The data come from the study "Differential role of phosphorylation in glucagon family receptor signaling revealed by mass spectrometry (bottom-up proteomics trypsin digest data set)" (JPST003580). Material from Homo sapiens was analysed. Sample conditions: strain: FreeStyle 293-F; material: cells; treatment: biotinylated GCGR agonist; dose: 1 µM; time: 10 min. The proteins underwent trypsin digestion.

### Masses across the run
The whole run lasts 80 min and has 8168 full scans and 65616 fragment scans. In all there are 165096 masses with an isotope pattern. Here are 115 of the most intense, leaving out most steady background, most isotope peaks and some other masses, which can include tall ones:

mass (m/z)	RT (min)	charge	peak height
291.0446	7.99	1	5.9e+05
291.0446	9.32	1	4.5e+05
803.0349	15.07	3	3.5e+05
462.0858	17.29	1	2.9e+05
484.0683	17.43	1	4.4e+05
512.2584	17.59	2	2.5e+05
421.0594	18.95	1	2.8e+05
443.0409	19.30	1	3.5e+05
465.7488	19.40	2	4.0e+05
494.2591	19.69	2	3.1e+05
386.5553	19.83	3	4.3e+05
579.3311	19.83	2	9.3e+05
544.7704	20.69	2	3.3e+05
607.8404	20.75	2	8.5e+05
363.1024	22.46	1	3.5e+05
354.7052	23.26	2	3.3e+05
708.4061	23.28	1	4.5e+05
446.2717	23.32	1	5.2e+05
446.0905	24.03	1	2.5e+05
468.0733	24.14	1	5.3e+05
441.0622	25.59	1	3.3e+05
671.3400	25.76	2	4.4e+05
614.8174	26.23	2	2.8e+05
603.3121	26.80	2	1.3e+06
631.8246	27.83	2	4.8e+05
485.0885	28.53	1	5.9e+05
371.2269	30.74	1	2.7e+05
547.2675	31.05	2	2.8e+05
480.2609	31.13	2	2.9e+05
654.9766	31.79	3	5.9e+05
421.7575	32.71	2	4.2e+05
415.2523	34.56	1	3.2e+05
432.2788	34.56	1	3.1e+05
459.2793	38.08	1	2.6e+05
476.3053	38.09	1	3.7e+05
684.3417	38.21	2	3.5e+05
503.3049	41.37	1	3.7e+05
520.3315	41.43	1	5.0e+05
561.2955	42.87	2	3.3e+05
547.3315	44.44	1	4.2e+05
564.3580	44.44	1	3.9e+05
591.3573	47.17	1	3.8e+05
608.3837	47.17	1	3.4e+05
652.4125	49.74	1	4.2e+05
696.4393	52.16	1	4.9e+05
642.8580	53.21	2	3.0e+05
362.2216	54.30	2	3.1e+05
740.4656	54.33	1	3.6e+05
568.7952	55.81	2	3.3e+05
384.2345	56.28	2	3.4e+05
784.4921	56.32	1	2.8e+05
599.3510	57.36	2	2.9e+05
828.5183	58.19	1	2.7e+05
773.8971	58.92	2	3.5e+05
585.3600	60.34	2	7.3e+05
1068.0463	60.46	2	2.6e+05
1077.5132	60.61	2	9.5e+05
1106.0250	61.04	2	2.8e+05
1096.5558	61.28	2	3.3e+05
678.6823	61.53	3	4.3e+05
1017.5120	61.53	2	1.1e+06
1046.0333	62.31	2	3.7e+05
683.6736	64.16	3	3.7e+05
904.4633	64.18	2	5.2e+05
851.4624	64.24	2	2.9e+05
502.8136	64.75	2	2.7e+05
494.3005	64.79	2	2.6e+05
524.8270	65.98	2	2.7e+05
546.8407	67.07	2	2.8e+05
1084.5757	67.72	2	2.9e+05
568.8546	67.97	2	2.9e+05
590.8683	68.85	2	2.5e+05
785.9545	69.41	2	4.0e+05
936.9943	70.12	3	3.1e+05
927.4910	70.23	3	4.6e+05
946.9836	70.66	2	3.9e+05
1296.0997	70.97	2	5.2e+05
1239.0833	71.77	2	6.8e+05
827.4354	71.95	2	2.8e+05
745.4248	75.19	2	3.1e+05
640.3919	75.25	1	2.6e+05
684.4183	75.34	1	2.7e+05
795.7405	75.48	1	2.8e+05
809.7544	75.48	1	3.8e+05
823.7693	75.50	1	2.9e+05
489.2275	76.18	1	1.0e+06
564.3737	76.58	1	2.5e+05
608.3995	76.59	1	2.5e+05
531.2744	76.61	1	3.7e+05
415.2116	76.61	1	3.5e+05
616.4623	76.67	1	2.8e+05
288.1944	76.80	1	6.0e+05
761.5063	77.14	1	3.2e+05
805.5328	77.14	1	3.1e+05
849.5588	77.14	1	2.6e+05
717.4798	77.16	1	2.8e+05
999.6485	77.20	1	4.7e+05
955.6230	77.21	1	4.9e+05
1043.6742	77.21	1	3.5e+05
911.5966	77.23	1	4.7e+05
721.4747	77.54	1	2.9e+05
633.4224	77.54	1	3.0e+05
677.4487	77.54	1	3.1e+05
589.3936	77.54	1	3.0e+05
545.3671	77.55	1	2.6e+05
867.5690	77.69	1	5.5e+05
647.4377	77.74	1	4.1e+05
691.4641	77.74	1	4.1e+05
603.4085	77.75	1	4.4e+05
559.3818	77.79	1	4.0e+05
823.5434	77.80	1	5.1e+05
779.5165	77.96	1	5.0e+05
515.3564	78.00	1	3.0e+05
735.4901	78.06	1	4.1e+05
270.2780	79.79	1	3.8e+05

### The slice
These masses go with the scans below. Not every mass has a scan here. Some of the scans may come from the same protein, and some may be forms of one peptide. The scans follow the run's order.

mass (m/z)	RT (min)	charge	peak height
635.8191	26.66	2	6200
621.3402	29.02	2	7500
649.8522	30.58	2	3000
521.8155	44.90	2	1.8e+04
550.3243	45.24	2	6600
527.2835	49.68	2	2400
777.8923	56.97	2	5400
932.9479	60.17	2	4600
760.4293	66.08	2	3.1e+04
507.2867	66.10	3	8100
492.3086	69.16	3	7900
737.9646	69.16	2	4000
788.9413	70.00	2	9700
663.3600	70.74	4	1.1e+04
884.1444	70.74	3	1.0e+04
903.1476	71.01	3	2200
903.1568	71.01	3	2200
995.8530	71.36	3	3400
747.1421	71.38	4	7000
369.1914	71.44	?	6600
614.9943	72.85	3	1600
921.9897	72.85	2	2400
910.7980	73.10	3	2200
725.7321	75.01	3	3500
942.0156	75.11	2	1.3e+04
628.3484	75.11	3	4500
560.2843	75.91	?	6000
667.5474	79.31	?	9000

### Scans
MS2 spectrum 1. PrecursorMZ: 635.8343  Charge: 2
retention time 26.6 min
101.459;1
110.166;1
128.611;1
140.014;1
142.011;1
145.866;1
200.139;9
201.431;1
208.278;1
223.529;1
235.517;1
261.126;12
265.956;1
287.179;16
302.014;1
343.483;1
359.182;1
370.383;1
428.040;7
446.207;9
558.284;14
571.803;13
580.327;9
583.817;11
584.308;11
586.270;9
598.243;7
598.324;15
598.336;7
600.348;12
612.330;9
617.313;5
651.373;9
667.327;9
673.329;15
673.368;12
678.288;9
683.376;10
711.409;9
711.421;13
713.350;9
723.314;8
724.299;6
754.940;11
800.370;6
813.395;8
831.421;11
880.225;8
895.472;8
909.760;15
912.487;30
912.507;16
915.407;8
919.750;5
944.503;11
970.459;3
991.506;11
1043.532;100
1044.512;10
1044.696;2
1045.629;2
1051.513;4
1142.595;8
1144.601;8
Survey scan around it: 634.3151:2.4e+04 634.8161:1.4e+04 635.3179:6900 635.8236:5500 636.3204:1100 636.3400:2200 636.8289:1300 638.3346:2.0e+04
Ions assigned: y6 = 598.336, y7 +L = 711.409, y9 +SN = 912.487, y10 +M = 1043.532, y11 +V = 1142.595, y11^2 = 571.803, b3 +(+57.02)-AVM = 359.182, b4 +S = 446.207, b6 +NL = 673.329, y6-H2O = 580.327, y9-NH3 = 895.472, b8-H2O = 813.395, a2 = 200.139
ID: (+57.02)-AVMSNLSAHGVK (very likely)
Protein: Stalled ribosome sensor GCN1 (GCN1, Q92616)

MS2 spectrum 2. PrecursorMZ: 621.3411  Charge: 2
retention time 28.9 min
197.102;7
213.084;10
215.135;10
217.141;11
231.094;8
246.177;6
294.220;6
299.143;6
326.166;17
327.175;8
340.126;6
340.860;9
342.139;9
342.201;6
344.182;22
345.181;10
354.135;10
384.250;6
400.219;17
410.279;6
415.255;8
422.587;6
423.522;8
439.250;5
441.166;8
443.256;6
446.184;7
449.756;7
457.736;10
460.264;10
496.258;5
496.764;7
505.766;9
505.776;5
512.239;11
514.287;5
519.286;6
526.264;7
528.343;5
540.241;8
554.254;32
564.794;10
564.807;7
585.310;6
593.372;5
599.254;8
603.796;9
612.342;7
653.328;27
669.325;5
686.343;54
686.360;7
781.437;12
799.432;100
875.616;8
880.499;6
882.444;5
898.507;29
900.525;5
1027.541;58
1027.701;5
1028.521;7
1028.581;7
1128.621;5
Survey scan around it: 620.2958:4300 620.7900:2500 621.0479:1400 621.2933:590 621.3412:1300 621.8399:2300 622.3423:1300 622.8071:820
Ions assigned: y2 +VK = 246.177, y5 +DSH = 585.310, y6 +T = 686.343, y7 +L = 799.432, y7^2 = 400.219, y8 +V = 898.507, y8^2 = 449.756, y9 +E = 1027.541, y10^2 +T = 564.794, b2 +LT = 215.135, b3 +E = 344.182, b4 +V = 443.256, y6-NH3 = 669.325, y8-H2O = 880.499, y9-NH3^2 = 505.766, b3-H2O = 326.166, a4 = 415.255, parent-H2O^2 = 612.342, internal DSH = 340.126, internal EVL = 342.201
ID: LTEVLTDSHVK (near certain)
Protein: Stalled ribosome sensor GCN1 (GCN1, Q92616)

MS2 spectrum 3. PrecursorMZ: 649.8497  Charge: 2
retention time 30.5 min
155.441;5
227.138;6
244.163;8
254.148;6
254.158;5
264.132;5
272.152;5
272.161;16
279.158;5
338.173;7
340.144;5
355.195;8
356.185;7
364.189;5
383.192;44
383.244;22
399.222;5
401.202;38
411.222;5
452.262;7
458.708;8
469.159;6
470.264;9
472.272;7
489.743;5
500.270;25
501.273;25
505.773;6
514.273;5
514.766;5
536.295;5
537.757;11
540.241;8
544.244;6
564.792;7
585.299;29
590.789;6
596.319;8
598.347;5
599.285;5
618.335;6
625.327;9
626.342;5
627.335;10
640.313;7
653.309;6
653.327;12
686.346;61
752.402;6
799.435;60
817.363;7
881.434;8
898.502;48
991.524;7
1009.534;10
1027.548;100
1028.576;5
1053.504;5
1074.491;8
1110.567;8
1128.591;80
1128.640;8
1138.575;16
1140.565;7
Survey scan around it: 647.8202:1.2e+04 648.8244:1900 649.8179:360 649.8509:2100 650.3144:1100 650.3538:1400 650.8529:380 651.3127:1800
Against scan 2, the neutral mass is about 57.02 Da heavier. Shared peaks include scan 2's y5, y6, y7, y8, y9 and y10^2. Shifted by that mass: scan 2's b3 to 401.202, b4 to 500.270.
Ions assigned: y3 +HVK = 383.244, y4 +S = 470.264, y5 +D = 585.299, y6 +T = 686.346, y7 +L = 799.435, y8 +V = 898.502, y9 +E = 1027.548, y9^2 = 514.273, y10 +T = 1128.591, y10^2 = 564.792, b2 +(+57.02)-LT = 272.161, b3 +E = 401.202, b4 +V = 500.270, b9 = 1053.504, y4-H2O = 452.262, y9-H2O = 1009.534, y10-H2O = 1110.567, b2-H2O = 254.148, b3-H2O = 383.192, a2 = 244.163
ID: (+57.02)-LTEVLTDSHVK (likely)
Protein: Stalled ribosome sensor GCN1 (GCN1, Q92616), if the peptide is right

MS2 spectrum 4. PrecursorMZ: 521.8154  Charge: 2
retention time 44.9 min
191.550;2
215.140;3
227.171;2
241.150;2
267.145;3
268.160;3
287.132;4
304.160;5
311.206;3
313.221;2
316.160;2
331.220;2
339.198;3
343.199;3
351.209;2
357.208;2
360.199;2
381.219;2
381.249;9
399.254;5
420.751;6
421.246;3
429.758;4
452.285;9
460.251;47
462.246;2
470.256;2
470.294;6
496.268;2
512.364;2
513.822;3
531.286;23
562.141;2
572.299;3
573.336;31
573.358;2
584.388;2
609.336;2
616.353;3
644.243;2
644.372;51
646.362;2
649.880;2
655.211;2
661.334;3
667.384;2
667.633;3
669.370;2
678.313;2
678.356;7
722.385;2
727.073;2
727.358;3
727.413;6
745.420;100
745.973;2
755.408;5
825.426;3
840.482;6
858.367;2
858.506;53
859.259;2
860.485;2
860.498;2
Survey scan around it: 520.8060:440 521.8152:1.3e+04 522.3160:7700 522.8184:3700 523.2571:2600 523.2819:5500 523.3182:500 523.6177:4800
Ions assigned: y2 +ER = 304.160, y4 +GV = 460.251, y5 +L = 573.336, y6 +A = 644.372, y7 +T = 745.420, y8 +I = 858.506, y8^2 = 429.758, b4 = 399.254, b5 +A = 470.294, y2-NH3 = 287.132, y7-H2O = 727.413, y8-H2O = 840.482, y8-H2O^2 = 420.751, y8-NH3^2 = 421.246, b4-H2O = 381.249, b5-H2O = 452.285, internal IT = 215.140, internal TALG = 343.199
ID: AIITALGVER (near certain)
Protein: Stalled ribosome sensor GCN1 (GCN1, Q92616)

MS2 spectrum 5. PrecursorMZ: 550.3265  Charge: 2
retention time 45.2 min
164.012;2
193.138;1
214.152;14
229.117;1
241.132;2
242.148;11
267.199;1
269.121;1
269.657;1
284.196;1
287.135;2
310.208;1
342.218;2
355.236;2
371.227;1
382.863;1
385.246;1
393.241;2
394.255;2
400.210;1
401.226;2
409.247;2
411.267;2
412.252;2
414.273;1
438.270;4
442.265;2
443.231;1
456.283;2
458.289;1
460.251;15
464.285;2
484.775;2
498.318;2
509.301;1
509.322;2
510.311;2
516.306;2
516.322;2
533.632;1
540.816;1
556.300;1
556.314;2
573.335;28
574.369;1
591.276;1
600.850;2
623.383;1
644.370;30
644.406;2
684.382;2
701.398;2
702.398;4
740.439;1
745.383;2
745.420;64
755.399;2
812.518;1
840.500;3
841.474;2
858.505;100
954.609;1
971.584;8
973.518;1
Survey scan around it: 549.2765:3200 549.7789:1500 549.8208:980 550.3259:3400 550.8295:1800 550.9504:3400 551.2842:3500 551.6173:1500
Against scan 4, this peptide measures about 57.02 Da heavier. The peaks in common include that scan's y4, y5, y6, y7 and y8. Moved by the same mass: scan 4's b4 to 456.283.
Ions assigned: y4 = 460.251, y5 +L = 573.335, y6 +A = 644.370, y7 +T = 745.420, y8 +I = 858.505, y9 +I = 971.584, b2 +(+57.02)-AI = 242.148, b3 +I = 355.236, b4 +T = 456.283, y2-NH3 = 287.135, y4-NH3 = 443.231, y5-NH3 = 556.314, y8-H2O = 840.500, y8-NH3 = 841.474, b4-H2O = 438.270, b5-H2O = 509.301, a2 = 214.152, internal VE = 229.117
ID: (+57.02)-AIITALGVER (very likely)
Protein: Stalled ribosome sensor GCN1 (GCN1, Q92616)

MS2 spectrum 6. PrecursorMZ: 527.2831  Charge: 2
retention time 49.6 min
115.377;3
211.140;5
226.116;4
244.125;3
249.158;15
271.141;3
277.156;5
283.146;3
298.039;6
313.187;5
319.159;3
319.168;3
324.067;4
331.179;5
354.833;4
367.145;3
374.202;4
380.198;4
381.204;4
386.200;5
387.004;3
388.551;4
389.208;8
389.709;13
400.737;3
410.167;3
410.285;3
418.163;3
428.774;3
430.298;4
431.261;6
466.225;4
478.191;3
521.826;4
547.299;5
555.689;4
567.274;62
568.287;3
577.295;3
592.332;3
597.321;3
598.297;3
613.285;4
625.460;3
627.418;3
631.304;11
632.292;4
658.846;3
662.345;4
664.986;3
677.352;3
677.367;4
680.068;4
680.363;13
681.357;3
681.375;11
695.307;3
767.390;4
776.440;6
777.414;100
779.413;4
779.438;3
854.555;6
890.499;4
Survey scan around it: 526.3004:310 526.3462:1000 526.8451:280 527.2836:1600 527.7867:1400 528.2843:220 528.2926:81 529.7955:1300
Ions assigned: y3 +GDK = 319.159, y4 +F = 466.225, y5 +T = 567.274, y6 +I = 680.363, y7 +P = 777.414, y7^2 = 389.208, y8 +L = 890.499, b2 +YL = 277.156, b3 +P = 374.202, y2-H2O = 244.125, y6-H2O = 662.345, y7-H2O^2 = 380.198, a2 = 249.158, internal PITFGD = 631.304
ID: YLPITFGDK (near certain)
Protein: Stalled ribosome sensor GCN1 (GCN1, Q92616)

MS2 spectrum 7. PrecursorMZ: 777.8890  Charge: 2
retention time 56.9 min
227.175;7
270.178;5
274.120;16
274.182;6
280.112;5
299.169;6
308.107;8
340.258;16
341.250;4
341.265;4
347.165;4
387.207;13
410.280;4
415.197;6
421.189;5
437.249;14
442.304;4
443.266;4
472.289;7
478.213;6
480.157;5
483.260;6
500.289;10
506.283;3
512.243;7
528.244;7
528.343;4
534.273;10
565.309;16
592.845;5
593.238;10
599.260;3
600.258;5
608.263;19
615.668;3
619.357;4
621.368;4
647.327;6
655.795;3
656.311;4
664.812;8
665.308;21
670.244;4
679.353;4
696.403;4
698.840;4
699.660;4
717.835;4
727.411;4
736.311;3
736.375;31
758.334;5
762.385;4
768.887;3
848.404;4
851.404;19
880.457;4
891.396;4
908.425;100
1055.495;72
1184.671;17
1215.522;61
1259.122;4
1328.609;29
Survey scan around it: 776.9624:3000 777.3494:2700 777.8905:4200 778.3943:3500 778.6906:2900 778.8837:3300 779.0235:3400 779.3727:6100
Ions assigned: y2 +VR = 274.182, y3 +Y = 437.249, y4 +Q = 565.309, y5 +N = 679.353, y6 +G = 736.375, y7 +D = 851.404, y8 +G = 908.425, y9 +F = 1055.495, y9^2 = 528.244, y10 +C(+57.02) = 1215.522, y10^2 = 608.263, y11 +L = 1328.609, y11^2 = 664.812, b2 +LL = 227.175, b3 +L = 340.258, b4 +C(+57.02) = 500.289, y8-NH3 = 891.396, y10-H2O^2 = 599.260, y11-H2O^2 = 655.795, parent-H2O^2 = 768.887, internal LC(+57.02) = 274.120, internal C(+57.02)F-CO = 280.112, internal C(+57.02)F = 308.107, internal LLC(+57.02) = 387.207, internal LC(+57.02)F = 421.189, internal LC(+57.02)FG = 478.213, internal C(+57.02)FGD = 480.157, internal LLC(+57.02)F = 534.273
ID: LLLC(+57.02)FGDGNQYVR (near certain)
Protein: Stalled ribosome sensor GCN1 (GCN1, Q92616)

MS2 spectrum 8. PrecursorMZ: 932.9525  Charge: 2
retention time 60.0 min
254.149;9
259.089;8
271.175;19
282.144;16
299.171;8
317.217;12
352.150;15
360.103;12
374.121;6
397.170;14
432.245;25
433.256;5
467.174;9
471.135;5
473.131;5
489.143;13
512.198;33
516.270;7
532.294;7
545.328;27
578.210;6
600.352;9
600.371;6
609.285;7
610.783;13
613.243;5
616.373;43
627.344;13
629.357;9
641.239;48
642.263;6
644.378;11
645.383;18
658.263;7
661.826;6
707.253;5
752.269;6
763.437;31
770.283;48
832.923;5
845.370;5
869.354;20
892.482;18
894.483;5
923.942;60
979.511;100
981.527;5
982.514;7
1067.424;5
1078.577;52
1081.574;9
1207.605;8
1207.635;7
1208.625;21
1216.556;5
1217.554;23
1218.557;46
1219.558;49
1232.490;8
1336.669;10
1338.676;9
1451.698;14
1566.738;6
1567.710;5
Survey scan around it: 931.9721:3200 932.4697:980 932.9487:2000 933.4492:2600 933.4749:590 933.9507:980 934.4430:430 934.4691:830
Ions assigned: no ion series assigned
ID: unknown

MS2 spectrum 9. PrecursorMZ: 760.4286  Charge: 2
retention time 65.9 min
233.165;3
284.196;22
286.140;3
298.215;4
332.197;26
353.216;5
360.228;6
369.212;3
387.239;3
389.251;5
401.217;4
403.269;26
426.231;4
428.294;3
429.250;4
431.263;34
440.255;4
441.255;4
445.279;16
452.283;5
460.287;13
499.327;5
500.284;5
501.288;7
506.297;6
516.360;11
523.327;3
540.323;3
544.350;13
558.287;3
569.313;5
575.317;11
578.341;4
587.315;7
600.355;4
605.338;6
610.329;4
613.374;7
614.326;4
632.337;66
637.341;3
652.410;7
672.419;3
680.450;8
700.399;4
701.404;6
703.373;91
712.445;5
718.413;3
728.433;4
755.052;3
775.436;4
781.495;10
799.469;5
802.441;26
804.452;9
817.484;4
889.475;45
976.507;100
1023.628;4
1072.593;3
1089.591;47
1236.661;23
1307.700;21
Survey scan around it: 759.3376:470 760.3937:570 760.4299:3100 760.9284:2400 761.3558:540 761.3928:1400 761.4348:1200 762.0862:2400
Ions assigned: y3 +LTR = 389.251, y4 +A = 460.287, y5 +D = 575.317, y6 +G = 632.337, y7 +A = 703.373, y8 +V = 802.441, y9 +S = 889.475, y10 +S = 976.507, y11 +L = 1089.591, y12 +F = 1236.661, y13 +A = 1307.700, b3 +VLA = 284.196, b4 +F = 431.263, b5 +L = 544.350, b7 +SS = 718.413, b8 +V = 817.484, y5-NH3 = 558.287, y6-H2O = 614.326, b6-H2O = 613.374, b7-H2O = 700.399, b8-H2O = 799.469, a4 = 403.269, internal LAF = 332.197, internal LAFL = 445.279
ID: VLAFLSSVAGDALTR (near certain)
Protein: Stalled ribosome sensor GCN1 (GCN1, Q92616)

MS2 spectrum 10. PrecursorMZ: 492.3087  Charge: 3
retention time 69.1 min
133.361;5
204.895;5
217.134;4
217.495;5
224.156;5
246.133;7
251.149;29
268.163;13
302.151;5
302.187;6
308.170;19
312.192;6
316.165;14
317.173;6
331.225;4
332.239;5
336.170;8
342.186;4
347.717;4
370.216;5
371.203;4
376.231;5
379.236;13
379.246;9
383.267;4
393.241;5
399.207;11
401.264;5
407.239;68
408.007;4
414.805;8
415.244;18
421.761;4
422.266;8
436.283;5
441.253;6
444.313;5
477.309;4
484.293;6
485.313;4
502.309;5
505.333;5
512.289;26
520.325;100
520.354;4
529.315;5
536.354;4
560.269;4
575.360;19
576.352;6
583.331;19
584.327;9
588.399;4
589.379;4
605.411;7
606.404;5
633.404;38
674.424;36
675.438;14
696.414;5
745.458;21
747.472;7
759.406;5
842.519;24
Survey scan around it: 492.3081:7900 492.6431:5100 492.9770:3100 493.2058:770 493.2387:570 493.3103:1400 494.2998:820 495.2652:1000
Ions assigned: y4 = 444.313, y5 +M = 575.360, y6 +V = 674.424, y7 +A = 745.458, y8 +P = 842.519, y8^2 = 421.761, b2 +HL = 251.149, b3 +G = 308.170, b4 +V = 407.239, b5 +I = 520.325, b6 +L = 633.404, b5-H2O = 502.309, a4 = 379.246, a6 = 605.411, internal PAV = 268.163, internal AVM = 302.151, internal MLA = 316.165, internal PAVM = 399.207, internal PAVML = 512.289
ID: HLGVILPAVMLALK (near certain)
Protein: Stalled ribosome sensor GCN1 (GCN1, Q92616)

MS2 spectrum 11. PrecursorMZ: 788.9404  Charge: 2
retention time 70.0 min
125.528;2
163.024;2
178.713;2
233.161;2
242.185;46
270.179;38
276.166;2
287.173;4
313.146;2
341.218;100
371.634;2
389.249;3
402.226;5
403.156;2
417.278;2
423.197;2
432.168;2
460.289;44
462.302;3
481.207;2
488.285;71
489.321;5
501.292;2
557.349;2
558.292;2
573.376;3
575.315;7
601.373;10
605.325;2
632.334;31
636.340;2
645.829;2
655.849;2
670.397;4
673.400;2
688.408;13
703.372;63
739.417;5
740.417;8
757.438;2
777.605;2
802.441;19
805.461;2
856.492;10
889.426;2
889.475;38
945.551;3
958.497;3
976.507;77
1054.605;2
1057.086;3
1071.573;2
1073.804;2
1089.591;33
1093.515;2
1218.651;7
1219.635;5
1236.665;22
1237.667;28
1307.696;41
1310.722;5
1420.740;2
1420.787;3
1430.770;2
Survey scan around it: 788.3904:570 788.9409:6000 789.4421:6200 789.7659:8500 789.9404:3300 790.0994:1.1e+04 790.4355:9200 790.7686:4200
Compared with scan 9, the neutral mass is about 57.02 Da heavier. Shared peaks include that scan's y6, y7, y8, y9, y10, y11, y12 and y13. Shifted by that mass: that scan's b3 to 341.218, b4 to 488.285, b5 to 601.373.
Ions assigned: y2 +TR = 276.166, y3 +L = 389.249, y4 +A = 460.289, y5 +D = 575.315, y6 +G = 632.334, y7 +A = 703.372, y8 +V = 802.441, y9 +S = 889.475, y10 +S = 976.507, y11 +L = 1089.591, y12 +F = 1236.665, y13 +A = 1307.696, y14 +L = 1420.787, b2 +(+57.02)-VL = 270.179, b3 +A = 341.218, b4 +F = 488.285, b5 +L = 601.373, b6 +S = 688.408, b9 +SVA = 945.551, y5-NH3 = 558.292, y10-H2O = 958.497, y11-H2O = 1071.573, y12-H2O = 1218.651, y12-NH3 = 1219.635, y13-NH3^2 = 645.829, b6-H2O = 670.397, b7-H2O = 757.438, b8-H2O = 856.492, a2 = 242.185, a5 = 573.376, y12 isotope = 1237.667
ID: (+57.02)-VLAFLSSVAGDALTR (likely)
Protein: Stalled ribosome sensor GCN1 (GCN1, Q92616), if the peptide is right

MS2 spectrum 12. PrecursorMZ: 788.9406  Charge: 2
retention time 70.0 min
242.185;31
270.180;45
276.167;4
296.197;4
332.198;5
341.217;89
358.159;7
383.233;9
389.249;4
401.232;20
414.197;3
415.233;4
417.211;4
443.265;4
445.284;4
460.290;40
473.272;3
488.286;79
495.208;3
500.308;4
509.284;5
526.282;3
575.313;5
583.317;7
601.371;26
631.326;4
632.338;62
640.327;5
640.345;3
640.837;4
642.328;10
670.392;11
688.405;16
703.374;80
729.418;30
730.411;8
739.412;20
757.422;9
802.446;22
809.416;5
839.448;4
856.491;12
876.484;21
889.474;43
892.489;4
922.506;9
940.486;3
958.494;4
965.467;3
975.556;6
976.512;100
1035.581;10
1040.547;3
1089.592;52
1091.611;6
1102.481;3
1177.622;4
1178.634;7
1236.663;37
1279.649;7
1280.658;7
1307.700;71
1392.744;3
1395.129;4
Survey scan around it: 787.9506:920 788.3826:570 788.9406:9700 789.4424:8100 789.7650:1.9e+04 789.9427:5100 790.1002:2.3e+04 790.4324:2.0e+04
Against scan 9, the neutral mass is about 57.02 Da heavier. Recurring here: scan 9's y6, y7, y8, y9, y10, y11, y12 and y13. Shifted by that mass: scan 9's b3 to 341.217, b4 to 488.286, b5 to 601.371.
Ions assigned: y2 +TR = 276.167, y3 +L = 389.249, y4 +A = 460.290, y5 +D = 575.313, y6 +G = 632.338, y7 +A = 703.374, y8 +V = 802.446, y9 +S = 889.474, y10 +S = 976.512, y11 +L = 1089.592, y12 +F = 1236.663, y13 +A = 1307.700, b2 +(+57.02)-VL = 270.180, b3 +A = 341.217, b4 +F = 488.286, b5 +L = 601.371, b6 +S = 688.405, y4-NH3 = 443.265, y10-H2O = 958.494, b6-H2O = 670.392, b7-H2O = 757.422, b8-H2O = 856.491, a2 = 242.185, internal LAF = 332.198, internal LAFL = 445.284
ID: (+57.02)-VLAFLSSVAGDALTR (likely)
Protein: Stalled ribosome sensor GCN1 (GCN1, Q92616), if the peptide is right

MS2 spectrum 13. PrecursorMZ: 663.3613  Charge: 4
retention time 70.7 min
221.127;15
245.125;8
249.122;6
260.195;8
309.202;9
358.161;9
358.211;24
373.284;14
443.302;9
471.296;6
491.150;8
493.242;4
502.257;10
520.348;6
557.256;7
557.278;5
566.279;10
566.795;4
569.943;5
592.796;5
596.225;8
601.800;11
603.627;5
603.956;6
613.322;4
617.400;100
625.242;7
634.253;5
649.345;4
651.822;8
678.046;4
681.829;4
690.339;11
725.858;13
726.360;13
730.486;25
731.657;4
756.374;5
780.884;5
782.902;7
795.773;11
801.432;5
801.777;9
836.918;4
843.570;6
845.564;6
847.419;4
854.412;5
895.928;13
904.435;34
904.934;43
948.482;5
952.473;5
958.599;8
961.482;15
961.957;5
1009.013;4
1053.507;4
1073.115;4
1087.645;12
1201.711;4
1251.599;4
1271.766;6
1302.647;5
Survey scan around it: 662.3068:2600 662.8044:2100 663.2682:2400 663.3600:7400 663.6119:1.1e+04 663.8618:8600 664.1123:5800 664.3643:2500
Ions assigned: y2 +LK = 260.195, y3 +L = 373.284, y4 +F = 520.348, y5 +P = 617.400, y5^2 = 309.202, y6 +L = 730.486, y7 +I = 843.570, y8 +D = 958.599, y9 +E = 1087.645, y11 +AL = 1271.766, y18^3 = 678.046, y19^2 +L = 1073.115, y21^3 +EQ = 801.432, b2 +TF = 249.122, b6 = 756.374, b11 = 1251.599, b12^2 +Q = 690.339, b13^2 +A = 725.858, b16^2 +LED = 904.435, y8-NH3^2 = 471.296, b12-NH3^2 = 681.829, b16-NH3^2 = 895.928, b17-NH3^2 = 952.473, b18-NH3^2 = 1009.013, a2 = 221.127, internal LED = 358.161, internal LPF = 358.211, b13^2 isotope = 726.360, b16^2 isotope = 904.934
ID: TFEQLHSTIGHQALEDILPFLLK (near certain)
Protein: Stalled ribosome sensor GCN1 (GCN1, Q92616)

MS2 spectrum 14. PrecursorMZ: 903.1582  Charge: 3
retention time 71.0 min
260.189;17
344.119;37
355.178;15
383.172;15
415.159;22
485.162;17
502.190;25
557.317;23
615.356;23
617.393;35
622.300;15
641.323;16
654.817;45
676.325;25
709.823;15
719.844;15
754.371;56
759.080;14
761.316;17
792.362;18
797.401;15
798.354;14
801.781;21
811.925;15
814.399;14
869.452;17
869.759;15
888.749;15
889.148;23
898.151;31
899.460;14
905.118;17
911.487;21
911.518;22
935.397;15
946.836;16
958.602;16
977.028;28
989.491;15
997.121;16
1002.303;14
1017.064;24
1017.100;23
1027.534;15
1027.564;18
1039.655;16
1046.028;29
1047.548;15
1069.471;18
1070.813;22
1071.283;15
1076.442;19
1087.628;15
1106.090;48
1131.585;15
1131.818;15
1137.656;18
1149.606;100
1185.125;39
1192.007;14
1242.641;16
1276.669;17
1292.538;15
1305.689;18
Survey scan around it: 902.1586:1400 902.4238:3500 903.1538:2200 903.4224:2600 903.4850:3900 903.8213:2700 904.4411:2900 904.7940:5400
Ions assigned: no ion series assigned
ID: no reliable match

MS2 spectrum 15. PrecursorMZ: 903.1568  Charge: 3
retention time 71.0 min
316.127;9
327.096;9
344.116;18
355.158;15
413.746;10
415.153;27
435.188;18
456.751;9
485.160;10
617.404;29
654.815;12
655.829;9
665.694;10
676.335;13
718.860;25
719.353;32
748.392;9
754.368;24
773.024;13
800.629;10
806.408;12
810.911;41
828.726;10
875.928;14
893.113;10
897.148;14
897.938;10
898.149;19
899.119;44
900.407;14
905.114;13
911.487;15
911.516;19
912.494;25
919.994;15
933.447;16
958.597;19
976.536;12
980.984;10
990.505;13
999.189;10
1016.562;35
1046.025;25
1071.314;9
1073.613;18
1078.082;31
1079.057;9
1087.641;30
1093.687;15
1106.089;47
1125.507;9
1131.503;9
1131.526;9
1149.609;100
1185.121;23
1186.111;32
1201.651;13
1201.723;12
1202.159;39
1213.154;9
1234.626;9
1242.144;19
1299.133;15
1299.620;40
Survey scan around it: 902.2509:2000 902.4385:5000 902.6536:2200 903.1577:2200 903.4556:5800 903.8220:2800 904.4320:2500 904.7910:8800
Ions assigned: y5 = 617.404, y8 +DIL = 958.597, y9 +E = 1087.641, y18^2 = 1016.562, y21^2 +EQL = 1201.651, b3 +(+57.02)-TFE = 435.188, b5 +QL = 676.335, b7 +HS = 900.407, b11^2 = 654.815, b12^2 +Q = 718.860, b13^2 +A = 754.368, b14^2 +L = 810.911, b18^2 = 1046.025, b17-NH3^2 = 980.984, parent-H2O^3 = 897.148
ID: (+57.02)-TFEQLHSTIGHQALEDILPFLLK (long shot)
Protein: Stalled ribosome sensor GCN1 (GCN1, Q92616), if the peptide is right

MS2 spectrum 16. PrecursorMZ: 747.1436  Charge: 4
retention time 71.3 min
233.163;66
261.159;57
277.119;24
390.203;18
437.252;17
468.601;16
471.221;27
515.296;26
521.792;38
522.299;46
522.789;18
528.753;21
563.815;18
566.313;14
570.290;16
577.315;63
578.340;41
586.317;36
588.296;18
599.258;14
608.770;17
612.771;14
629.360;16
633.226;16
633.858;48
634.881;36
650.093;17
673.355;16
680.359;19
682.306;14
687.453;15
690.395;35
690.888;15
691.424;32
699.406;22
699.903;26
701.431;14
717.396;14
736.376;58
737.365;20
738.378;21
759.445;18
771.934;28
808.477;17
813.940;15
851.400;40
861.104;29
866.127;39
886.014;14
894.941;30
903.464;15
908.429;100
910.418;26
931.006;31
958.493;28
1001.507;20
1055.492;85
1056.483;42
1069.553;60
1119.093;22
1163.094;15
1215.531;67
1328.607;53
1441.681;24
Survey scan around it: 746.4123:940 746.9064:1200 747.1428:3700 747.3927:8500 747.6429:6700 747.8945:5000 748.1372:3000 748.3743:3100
Against scan 7, the neutral mass is about 1430.78 Da heavier. The peaks in common include that scan's y3, y6, y7, y8, y9, y10 and y11.
Ions assigned: y3 +YVR = 437.252, y6 +GNQ = 736.376, y7 +D = 851.400, y8 +G = 908.429, y9 +F = 1055.492, y10 +C(+57.02) = 1215.531, y11 +L = 1328.607, y12 +L = 1441.681, y15^2 +PHL = 894.941, y18^2 +HVL = 1069.553, y19^2 +V = 1119.093, y22^3 +PYV = 866.127, b2 +LF = 261.159, b3 +E = 390.203, b15^2 = 886.014, y10-H2O^2 = 599.258, a2 = 233.163, internal FE = 277.119
ID: LFEPYVVHVLPHLLLC(+57.02)FGDGNQYVR (near certain)
Protein: Stalled ribosome sensor GCN1 (GCN1, Q92616)

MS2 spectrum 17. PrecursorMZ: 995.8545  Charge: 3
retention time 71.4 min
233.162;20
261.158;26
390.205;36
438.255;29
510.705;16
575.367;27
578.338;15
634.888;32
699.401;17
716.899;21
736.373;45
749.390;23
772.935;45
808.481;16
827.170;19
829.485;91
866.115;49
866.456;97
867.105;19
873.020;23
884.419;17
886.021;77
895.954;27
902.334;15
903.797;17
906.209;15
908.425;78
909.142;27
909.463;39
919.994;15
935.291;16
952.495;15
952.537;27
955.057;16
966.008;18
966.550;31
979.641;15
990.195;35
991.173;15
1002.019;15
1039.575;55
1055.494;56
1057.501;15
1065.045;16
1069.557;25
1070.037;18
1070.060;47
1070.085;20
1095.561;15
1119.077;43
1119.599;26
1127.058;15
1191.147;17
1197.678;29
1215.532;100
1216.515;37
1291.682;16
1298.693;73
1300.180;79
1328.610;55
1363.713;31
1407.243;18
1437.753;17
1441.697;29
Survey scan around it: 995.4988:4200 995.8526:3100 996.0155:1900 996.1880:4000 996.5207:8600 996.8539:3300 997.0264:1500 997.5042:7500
Same neutral mass as scan 16, at another charge and at about the same time. The peaks in common include that scan's y6, y8, y9, y10, y11, y12, y18^2 and y19^2.
Ions assigned: y6 = 736.373, y8 +GD = 908.425, y9 +F = 1055.494, y10 +C(+57.02) = 1215.532, y11 +L = 1328.610, y12 +L = 1441.697, y18^2 = 1069.557, y19^2 +V = 1119.077, y22^2 +PYV = 1298.693, y23^3 +E = 909.142, b2 +LF = 261.158, b3 +E = 390.205, b6 +PYV = 749.390, b10 = 1197.678, b13^2 +PHL = 772.935, b14^2 +L = 829.485, b15^2 +L = 886.021, b17^2 +C(+57.02)F = 1039.575, a2 = 233.162, parent-NH3^3 = 990.195, y18^2 isotope = 1070.060
ID: LFEPYVVHVLPHLLLC(+57.02)FGDGNQYVR (very likely)
Protein: Stalled ribosome sensor GCN1 (GCN1, Q92616)

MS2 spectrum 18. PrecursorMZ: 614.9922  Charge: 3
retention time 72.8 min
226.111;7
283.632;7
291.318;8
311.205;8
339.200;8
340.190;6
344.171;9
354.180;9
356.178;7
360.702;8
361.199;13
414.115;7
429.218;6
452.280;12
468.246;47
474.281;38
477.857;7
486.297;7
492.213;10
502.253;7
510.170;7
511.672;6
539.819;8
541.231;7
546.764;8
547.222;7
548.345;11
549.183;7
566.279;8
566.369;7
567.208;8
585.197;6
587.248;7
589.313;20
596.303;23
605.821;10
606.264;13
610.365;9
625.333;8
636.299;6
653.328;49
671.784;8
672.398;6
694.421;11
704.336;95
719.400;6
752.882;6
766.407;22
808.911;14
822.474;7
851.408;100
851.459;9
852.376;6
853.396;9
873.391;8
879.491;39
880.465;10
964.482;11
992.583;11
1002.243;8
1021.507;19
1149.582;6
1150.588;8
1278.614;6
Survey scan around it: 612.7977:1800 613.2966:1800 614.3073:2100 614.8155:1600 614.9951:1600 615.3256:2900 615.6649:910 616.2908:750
Ions assigned: y2 +WR = 361.199, y3 +L = 474.281, y4 +D = 589.313, y5 +D = 704.336, y6 +F = 851.408, y7 +L = 964.482, y8 +G = 1021.507, y9 +Q = 1149.582, y10 +E = 1278.614, y13^2 +PQL = 808.911, b4 = 452.280, b6 +LE = 694.421, b7 +Q = 822.474, b8 +G = 879.491, b9 +L = 992.583, y2-NH3 = 344.171, y8-H2O^2 = 502.253, y9-H2O^2 = 566.279, b5-NH3 = 548.345, internal LPQ = 339.200, internal PQLE = 468.246, internal PQLEQ = 596.303, internal PQLEQG = 653.328, y9 isotope = 1150.588
ID: LLPQLEQGLFDDLWR (near certain)
Protein: Stalled ribosome sensor GCN1 (GCN1, Q92616)

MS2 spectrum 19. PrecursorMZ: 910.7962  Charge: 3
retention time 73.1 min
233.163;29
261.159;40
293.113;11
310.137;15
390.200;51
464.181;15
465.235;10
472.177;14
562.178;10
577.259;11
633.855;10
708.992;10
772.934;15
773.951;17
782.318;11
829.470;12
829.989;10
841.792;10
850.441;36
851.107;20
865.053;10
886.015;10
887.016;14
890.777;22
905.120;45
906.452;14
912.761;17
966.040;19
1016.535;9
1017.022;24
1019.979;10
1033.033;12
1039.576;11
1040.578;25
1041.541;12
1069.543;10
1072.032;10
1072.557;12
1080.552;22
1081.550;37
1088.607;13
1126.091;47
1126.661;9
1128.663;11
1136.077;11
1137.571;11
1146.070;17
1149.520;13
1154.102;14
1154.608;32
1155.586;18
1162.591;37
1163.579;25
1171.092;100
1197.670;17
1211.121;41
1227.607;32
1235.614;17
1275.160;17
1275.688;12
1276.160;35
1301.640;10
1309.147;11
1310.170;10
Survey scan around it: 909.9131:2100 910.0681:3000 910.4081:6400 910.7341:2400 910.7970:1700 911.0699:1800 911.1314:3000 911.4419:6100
Relative to scan 17, the neutral mass is about 255.17 Da lighter. Recurring here: that scan's b2, b3, b10, b13^2, b14^2, b15^2 and b17^2. Moved by the same mass, divided by the ion's charge: scan 17's y22^2 to 1171.092 (y20^2 here).
Ions assigned: y2 +QY = 310.137, y20^2 = 1171.092, y21^2 +E = 1235.614, y22^2 +F = 1309.147, b2 +LF = 261.159, b3 +E = 390.200, b10 = 1197.670, b13^2 +PHL = 772.934, b14^2 +L = 829.470, b15^2 +L = 886.015, b16^2 +C(+57.02) = 966.040, b17^2 +F = 1039.576, b20^2 +GDG = 1154.102, b21^2 +N = 1211.121, b22^2 +Q = 1275.160, y2-NH3 = 293.113, y4-NH3 = 464.181, y7-H2O = 782.318, y20-NH3^2 = 1162.591, a2 = 233.163, parent-NH3^3 = 905.120, b20^2 isotope = 1154.608
ID: LFEPYVVHVLPHLLLC(+57.02)FGDGNQY (near certain)
Protein: Stalled ribosome sensor GCN1 (GCN1, Q92616)

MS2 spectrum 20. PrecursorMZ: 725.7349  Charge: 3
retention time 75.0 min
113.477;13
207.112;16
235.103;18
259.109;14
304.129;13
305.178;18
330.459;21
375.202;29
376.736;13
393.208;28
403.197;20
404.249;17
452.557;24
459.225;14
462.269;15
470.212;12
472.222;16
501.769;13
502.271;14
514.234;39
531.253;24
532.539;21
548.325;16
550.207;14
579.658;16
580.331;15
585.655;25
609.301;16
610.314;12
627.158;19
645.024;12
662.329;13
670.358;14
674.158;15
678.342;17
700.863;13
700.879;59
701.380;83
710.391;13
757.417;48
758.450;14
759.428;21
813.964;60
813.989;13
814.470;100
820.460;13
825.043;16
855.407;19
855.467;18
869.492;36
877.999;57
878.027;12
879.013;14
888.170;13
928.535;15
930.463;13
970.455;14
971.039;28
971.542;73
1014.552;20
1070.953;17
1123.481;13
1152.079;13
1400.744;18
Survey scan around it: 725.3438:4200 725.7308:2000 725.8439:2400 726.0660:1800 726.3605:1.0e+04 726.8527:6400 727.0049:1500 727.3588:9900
Ions assigned: y3 +TGK = 305.178, y4 +V = 404.249, y8 = 855.467, y9^2 +F = 501.769, y13 = 1400.744, y13^2 = 700.879, y14^2 +L = 757.417, y15^2 +L = 813.964, y16^2 +Q = 877.999, y18^2 +SV = 971.039, y19^2 +S = 1014.552, b2 +FS = 235.103, y16-NH3^2 = 869.492, b3-H2O = 304.129, b4-H2O = 403.197, b5-H2O = 531.253, b9-NH3 = 930.463, a2 = 207.112, y9^2 isotope = 502.271, y13^2 isotope = 701.380, y15^2 isotope = 814.470
ID: FSSVQLLGDLLFH(+57.02)ISGVTGK (likely)
Protein: Stalled ribosome sensor GCN1 (GCN1, Q92616), if the peptide is right

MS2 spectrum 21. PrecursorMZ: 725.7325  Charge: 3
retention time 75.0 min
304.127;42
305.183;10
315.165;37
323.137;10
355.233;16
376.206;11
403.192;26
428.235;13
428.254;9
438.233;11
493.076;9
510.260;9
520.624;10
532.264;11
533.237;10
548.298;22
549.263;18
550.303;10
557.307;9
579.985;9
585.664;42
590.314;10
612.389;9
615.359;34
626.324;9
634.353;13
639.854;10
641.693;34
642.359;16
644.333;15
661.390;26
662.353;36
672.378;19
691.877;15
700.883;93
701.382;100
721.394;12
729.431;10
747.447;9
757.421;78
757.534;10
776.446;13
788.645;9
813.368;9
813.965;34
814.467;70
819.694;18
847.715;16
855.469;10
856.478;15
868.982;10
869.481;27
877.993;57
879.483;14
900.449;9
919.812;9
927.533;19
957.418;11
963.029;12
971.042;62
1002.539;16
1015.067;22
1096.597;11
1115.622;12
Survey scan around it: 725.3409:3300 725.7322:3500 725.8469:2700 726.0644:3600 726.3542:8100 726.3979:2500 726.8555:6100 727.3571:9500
Ions assigned: y3 +TGK = 305.183, y6 +SGV = 548.298, y7 +I = 661.390, y8 +H(+57.02) = 855.469, y8^2 = 428.235, y9 +F = 1002.539, y10 +L = 1115.622, y12^2 +DL = 672.378, y13^2 +G = 700.883, y14^2 +L = 757.421, y15^2 +L = 813.965, y16^2 +Q = 877.993, y17^2 +V = 927.533, y18^2 +S = 971.042, b5 = 549.263, b6 +L = 662.353, y13-H2O^2 = 691.877, y16-H2O^2 = 868.982, y16-NH3^2 = 869.481, b3-H2O = 304.127, b4-H2O = 403.192, b6-H2O = 644.333, a6 = 634.353, internal SVQ = 315.165, internal QLL = 355.233, internal SVQL = 428.254, y13^2 isotope = 701.382
ID: FSSVQLLGDLLFH(+57.02)ISGVTGK (very likely)
Protein: Stalled ribosome sensor GCN1 (GCN1, Q92616)

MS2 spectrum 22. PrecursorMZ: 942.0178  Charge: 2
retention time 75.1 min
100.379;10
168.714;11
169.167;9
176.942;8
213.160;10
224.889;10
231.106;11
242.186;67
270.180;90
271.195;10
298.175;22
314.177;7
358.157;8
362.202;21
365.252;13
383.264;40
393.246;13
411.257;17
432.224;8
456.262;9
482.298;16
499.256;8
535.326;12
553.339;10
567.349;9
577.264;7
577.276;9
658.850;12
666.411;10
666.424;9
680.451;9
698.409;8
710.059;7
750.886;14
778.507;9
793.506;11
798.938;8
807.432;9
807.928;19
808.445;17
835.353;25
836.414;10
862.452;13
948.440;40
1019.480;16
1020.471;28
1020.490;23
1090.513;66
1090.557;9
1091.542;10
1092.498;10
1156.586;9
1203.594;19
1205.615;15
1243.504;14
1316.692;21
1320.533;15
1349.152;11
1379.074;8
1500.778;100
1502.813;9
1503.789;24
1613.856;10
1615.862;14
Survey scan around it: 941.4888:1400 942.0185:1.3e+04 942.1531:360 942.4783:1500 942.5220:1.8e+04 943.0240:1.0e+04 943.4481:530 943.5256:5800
Ions assigned: y4 = 577.276, y6 +EE = 835.353, y7 +L = 948.440, y8 +A = 1019.480, y9 +A = 1090.513, y10 +L = 1203.594, y11 +L = 1316.692, y11^2 = 658.850, y13 +PS = 1500.778, y13^2 = 750.886, y14 +L = 1613.856, y14^2 = 807.432, b2 +(+57.02)-LV = 270.180, b3 +L = 383.264, b5 +PS = 567.349, b7 +LL = 793.506, b3-H2O = 365.252, a2 = 242.186, internal VL = 213.160, internal LPS = 298.175, internal LPSL = 411.257, internal PSLLA = 482.298
ID: (+57.02)-LVLPSLLAALEEESWR (likely)
Protein: Stalled ribosome sensor GCN1 (GCN1, Q92616), if the peptide is right

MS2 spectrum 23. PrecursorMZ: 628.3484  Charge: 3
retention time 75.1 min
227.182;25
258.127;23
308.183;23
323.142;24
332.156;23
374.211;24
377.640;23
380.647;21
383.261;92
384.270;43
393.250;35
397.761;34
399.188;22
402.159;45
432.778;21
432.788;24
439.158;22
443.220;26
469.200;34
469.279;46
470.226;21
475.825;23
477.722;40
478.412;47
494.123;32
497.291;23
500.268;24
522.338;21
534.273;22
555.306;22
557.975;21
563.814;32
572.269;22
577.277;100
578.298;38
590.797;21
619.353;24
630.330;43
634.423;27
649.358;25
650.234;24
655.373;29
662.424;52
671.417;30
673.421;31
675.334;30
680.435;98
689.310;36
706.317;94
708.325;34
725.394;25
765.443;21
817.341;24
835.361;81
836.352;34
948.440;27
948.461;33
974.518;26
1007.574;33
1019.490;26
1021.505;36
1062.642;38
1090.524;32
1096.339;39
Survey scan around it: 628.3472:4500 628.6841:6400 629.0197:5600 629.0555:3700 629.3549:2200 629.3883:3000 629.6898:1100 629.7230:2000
Ions assigned: y4 = 577.277, y5 +E = 706.317, y6 +E = 835.361, y7 +L = 948.440, y8 +A = 1019.490, y9 +A = 1090.524, b3 +(+57.02)-LVL = 383.261, b6 +PSL = 680.435, y6-H2O = 817.341, b6-H2O = 662.424
ID: (+57.02)-LVLPSLLAALEEESWR (likely)
Protein: Stalled ribosome sensor GCN1 (GCN1, Q92616), if the peptide is right

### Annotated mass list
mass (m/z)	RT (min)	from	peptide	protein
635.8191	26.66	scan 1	(+57.02)-AVMSNLSAHGVK	GCN1
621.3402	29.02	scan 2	LTEVLTDSHVK	GCN1
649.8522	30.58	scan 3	(+57.02)-LTEVLTDSHVK (uncertain)	GCN1, if the peptide is right
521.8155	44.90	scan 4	AIITALGVER	GCN1
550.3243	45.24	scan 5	(+57.02)-AIITALGVER	GCN1
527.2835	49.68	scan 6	YLPITFGDK	GCN1
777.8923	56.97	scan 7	LLLC(+57.02)FGDGNQYVR	GCN1
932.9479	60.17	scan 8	not assigned	-
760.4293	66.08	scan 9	VLAFLSSVAGDALTR	GCN1
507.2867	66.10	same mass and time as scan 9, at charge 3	VLAFLSSVAGDALTR	GCN1
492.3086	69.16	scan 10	HLGVILPAVMLALK	GCN1
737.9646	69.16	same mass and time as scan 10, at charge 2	HLGVILPAVMLALK	GCN1
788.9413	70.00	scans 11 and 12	(+57.02)-VLAFLSSVAGDALTR (uncertain)	GCN1, if the peptide is right
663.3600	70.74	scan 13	TFEQLHSTIGHQALEDILPFLLK	GCN1
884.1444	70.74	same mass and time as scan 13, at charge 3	TFEQLHSTIGHQALEDILPFLLK	GCN1
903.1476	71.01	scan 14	not assigned	-
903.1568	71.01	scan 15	(+57.02)-TFEQLHSTIGHQALEDILPFLLK (only a guess)	GCN1, if the peptide is right
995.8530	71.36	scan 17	LFEPYVVHVLPHLLLC(+57.02)FGDGNQYVR	GCN1
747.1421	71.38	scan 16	LFEPYVVHVLPHLLLC(+57.02)FGDGNQYVR	GCN1
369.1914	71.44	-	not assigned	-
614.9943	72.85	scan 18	LLPQLEQGLFDDLWR	GCN1
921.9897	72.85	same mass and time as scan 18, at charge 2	LLPQLEQGLFDDLWR	GCN1
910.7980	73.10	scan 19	LFEPYVVHVLPHLLLC(+57.02)FGDGNQY	GCN1
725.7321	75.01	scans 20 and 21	FSSVQLLGDLLFH(+57.02)ISGVTGK	GCN1
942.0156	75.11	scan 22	(+57.02)-LVLPSLLAALEEESWR (uncertain)	GCN1, if the peptide is right
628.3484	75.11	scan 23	(+57.02)-LVLPSLLAALEEESWR (uncertain)	GCN1, if the peptide is right
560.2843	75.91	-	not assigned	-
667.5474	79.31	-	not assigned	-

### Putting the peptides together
- Scans 1, 2, 4, 5, 6, 7, 9, 10, 13, 16, 17, 18, 19 and 21: 12 peptides of Stalled ribosome sensor GCN1 (GCN1, Q92616). These scans cover residues 1452-1476, 1485-1496, 1543-1553, 1762-1770, 1816-1830, 1833-1852, 1872-1881, 2028-2050 and 2093-2121 of its 2671 residues. Scans 3, 11, 12, 15, 20, 22 and 23 may belong here too.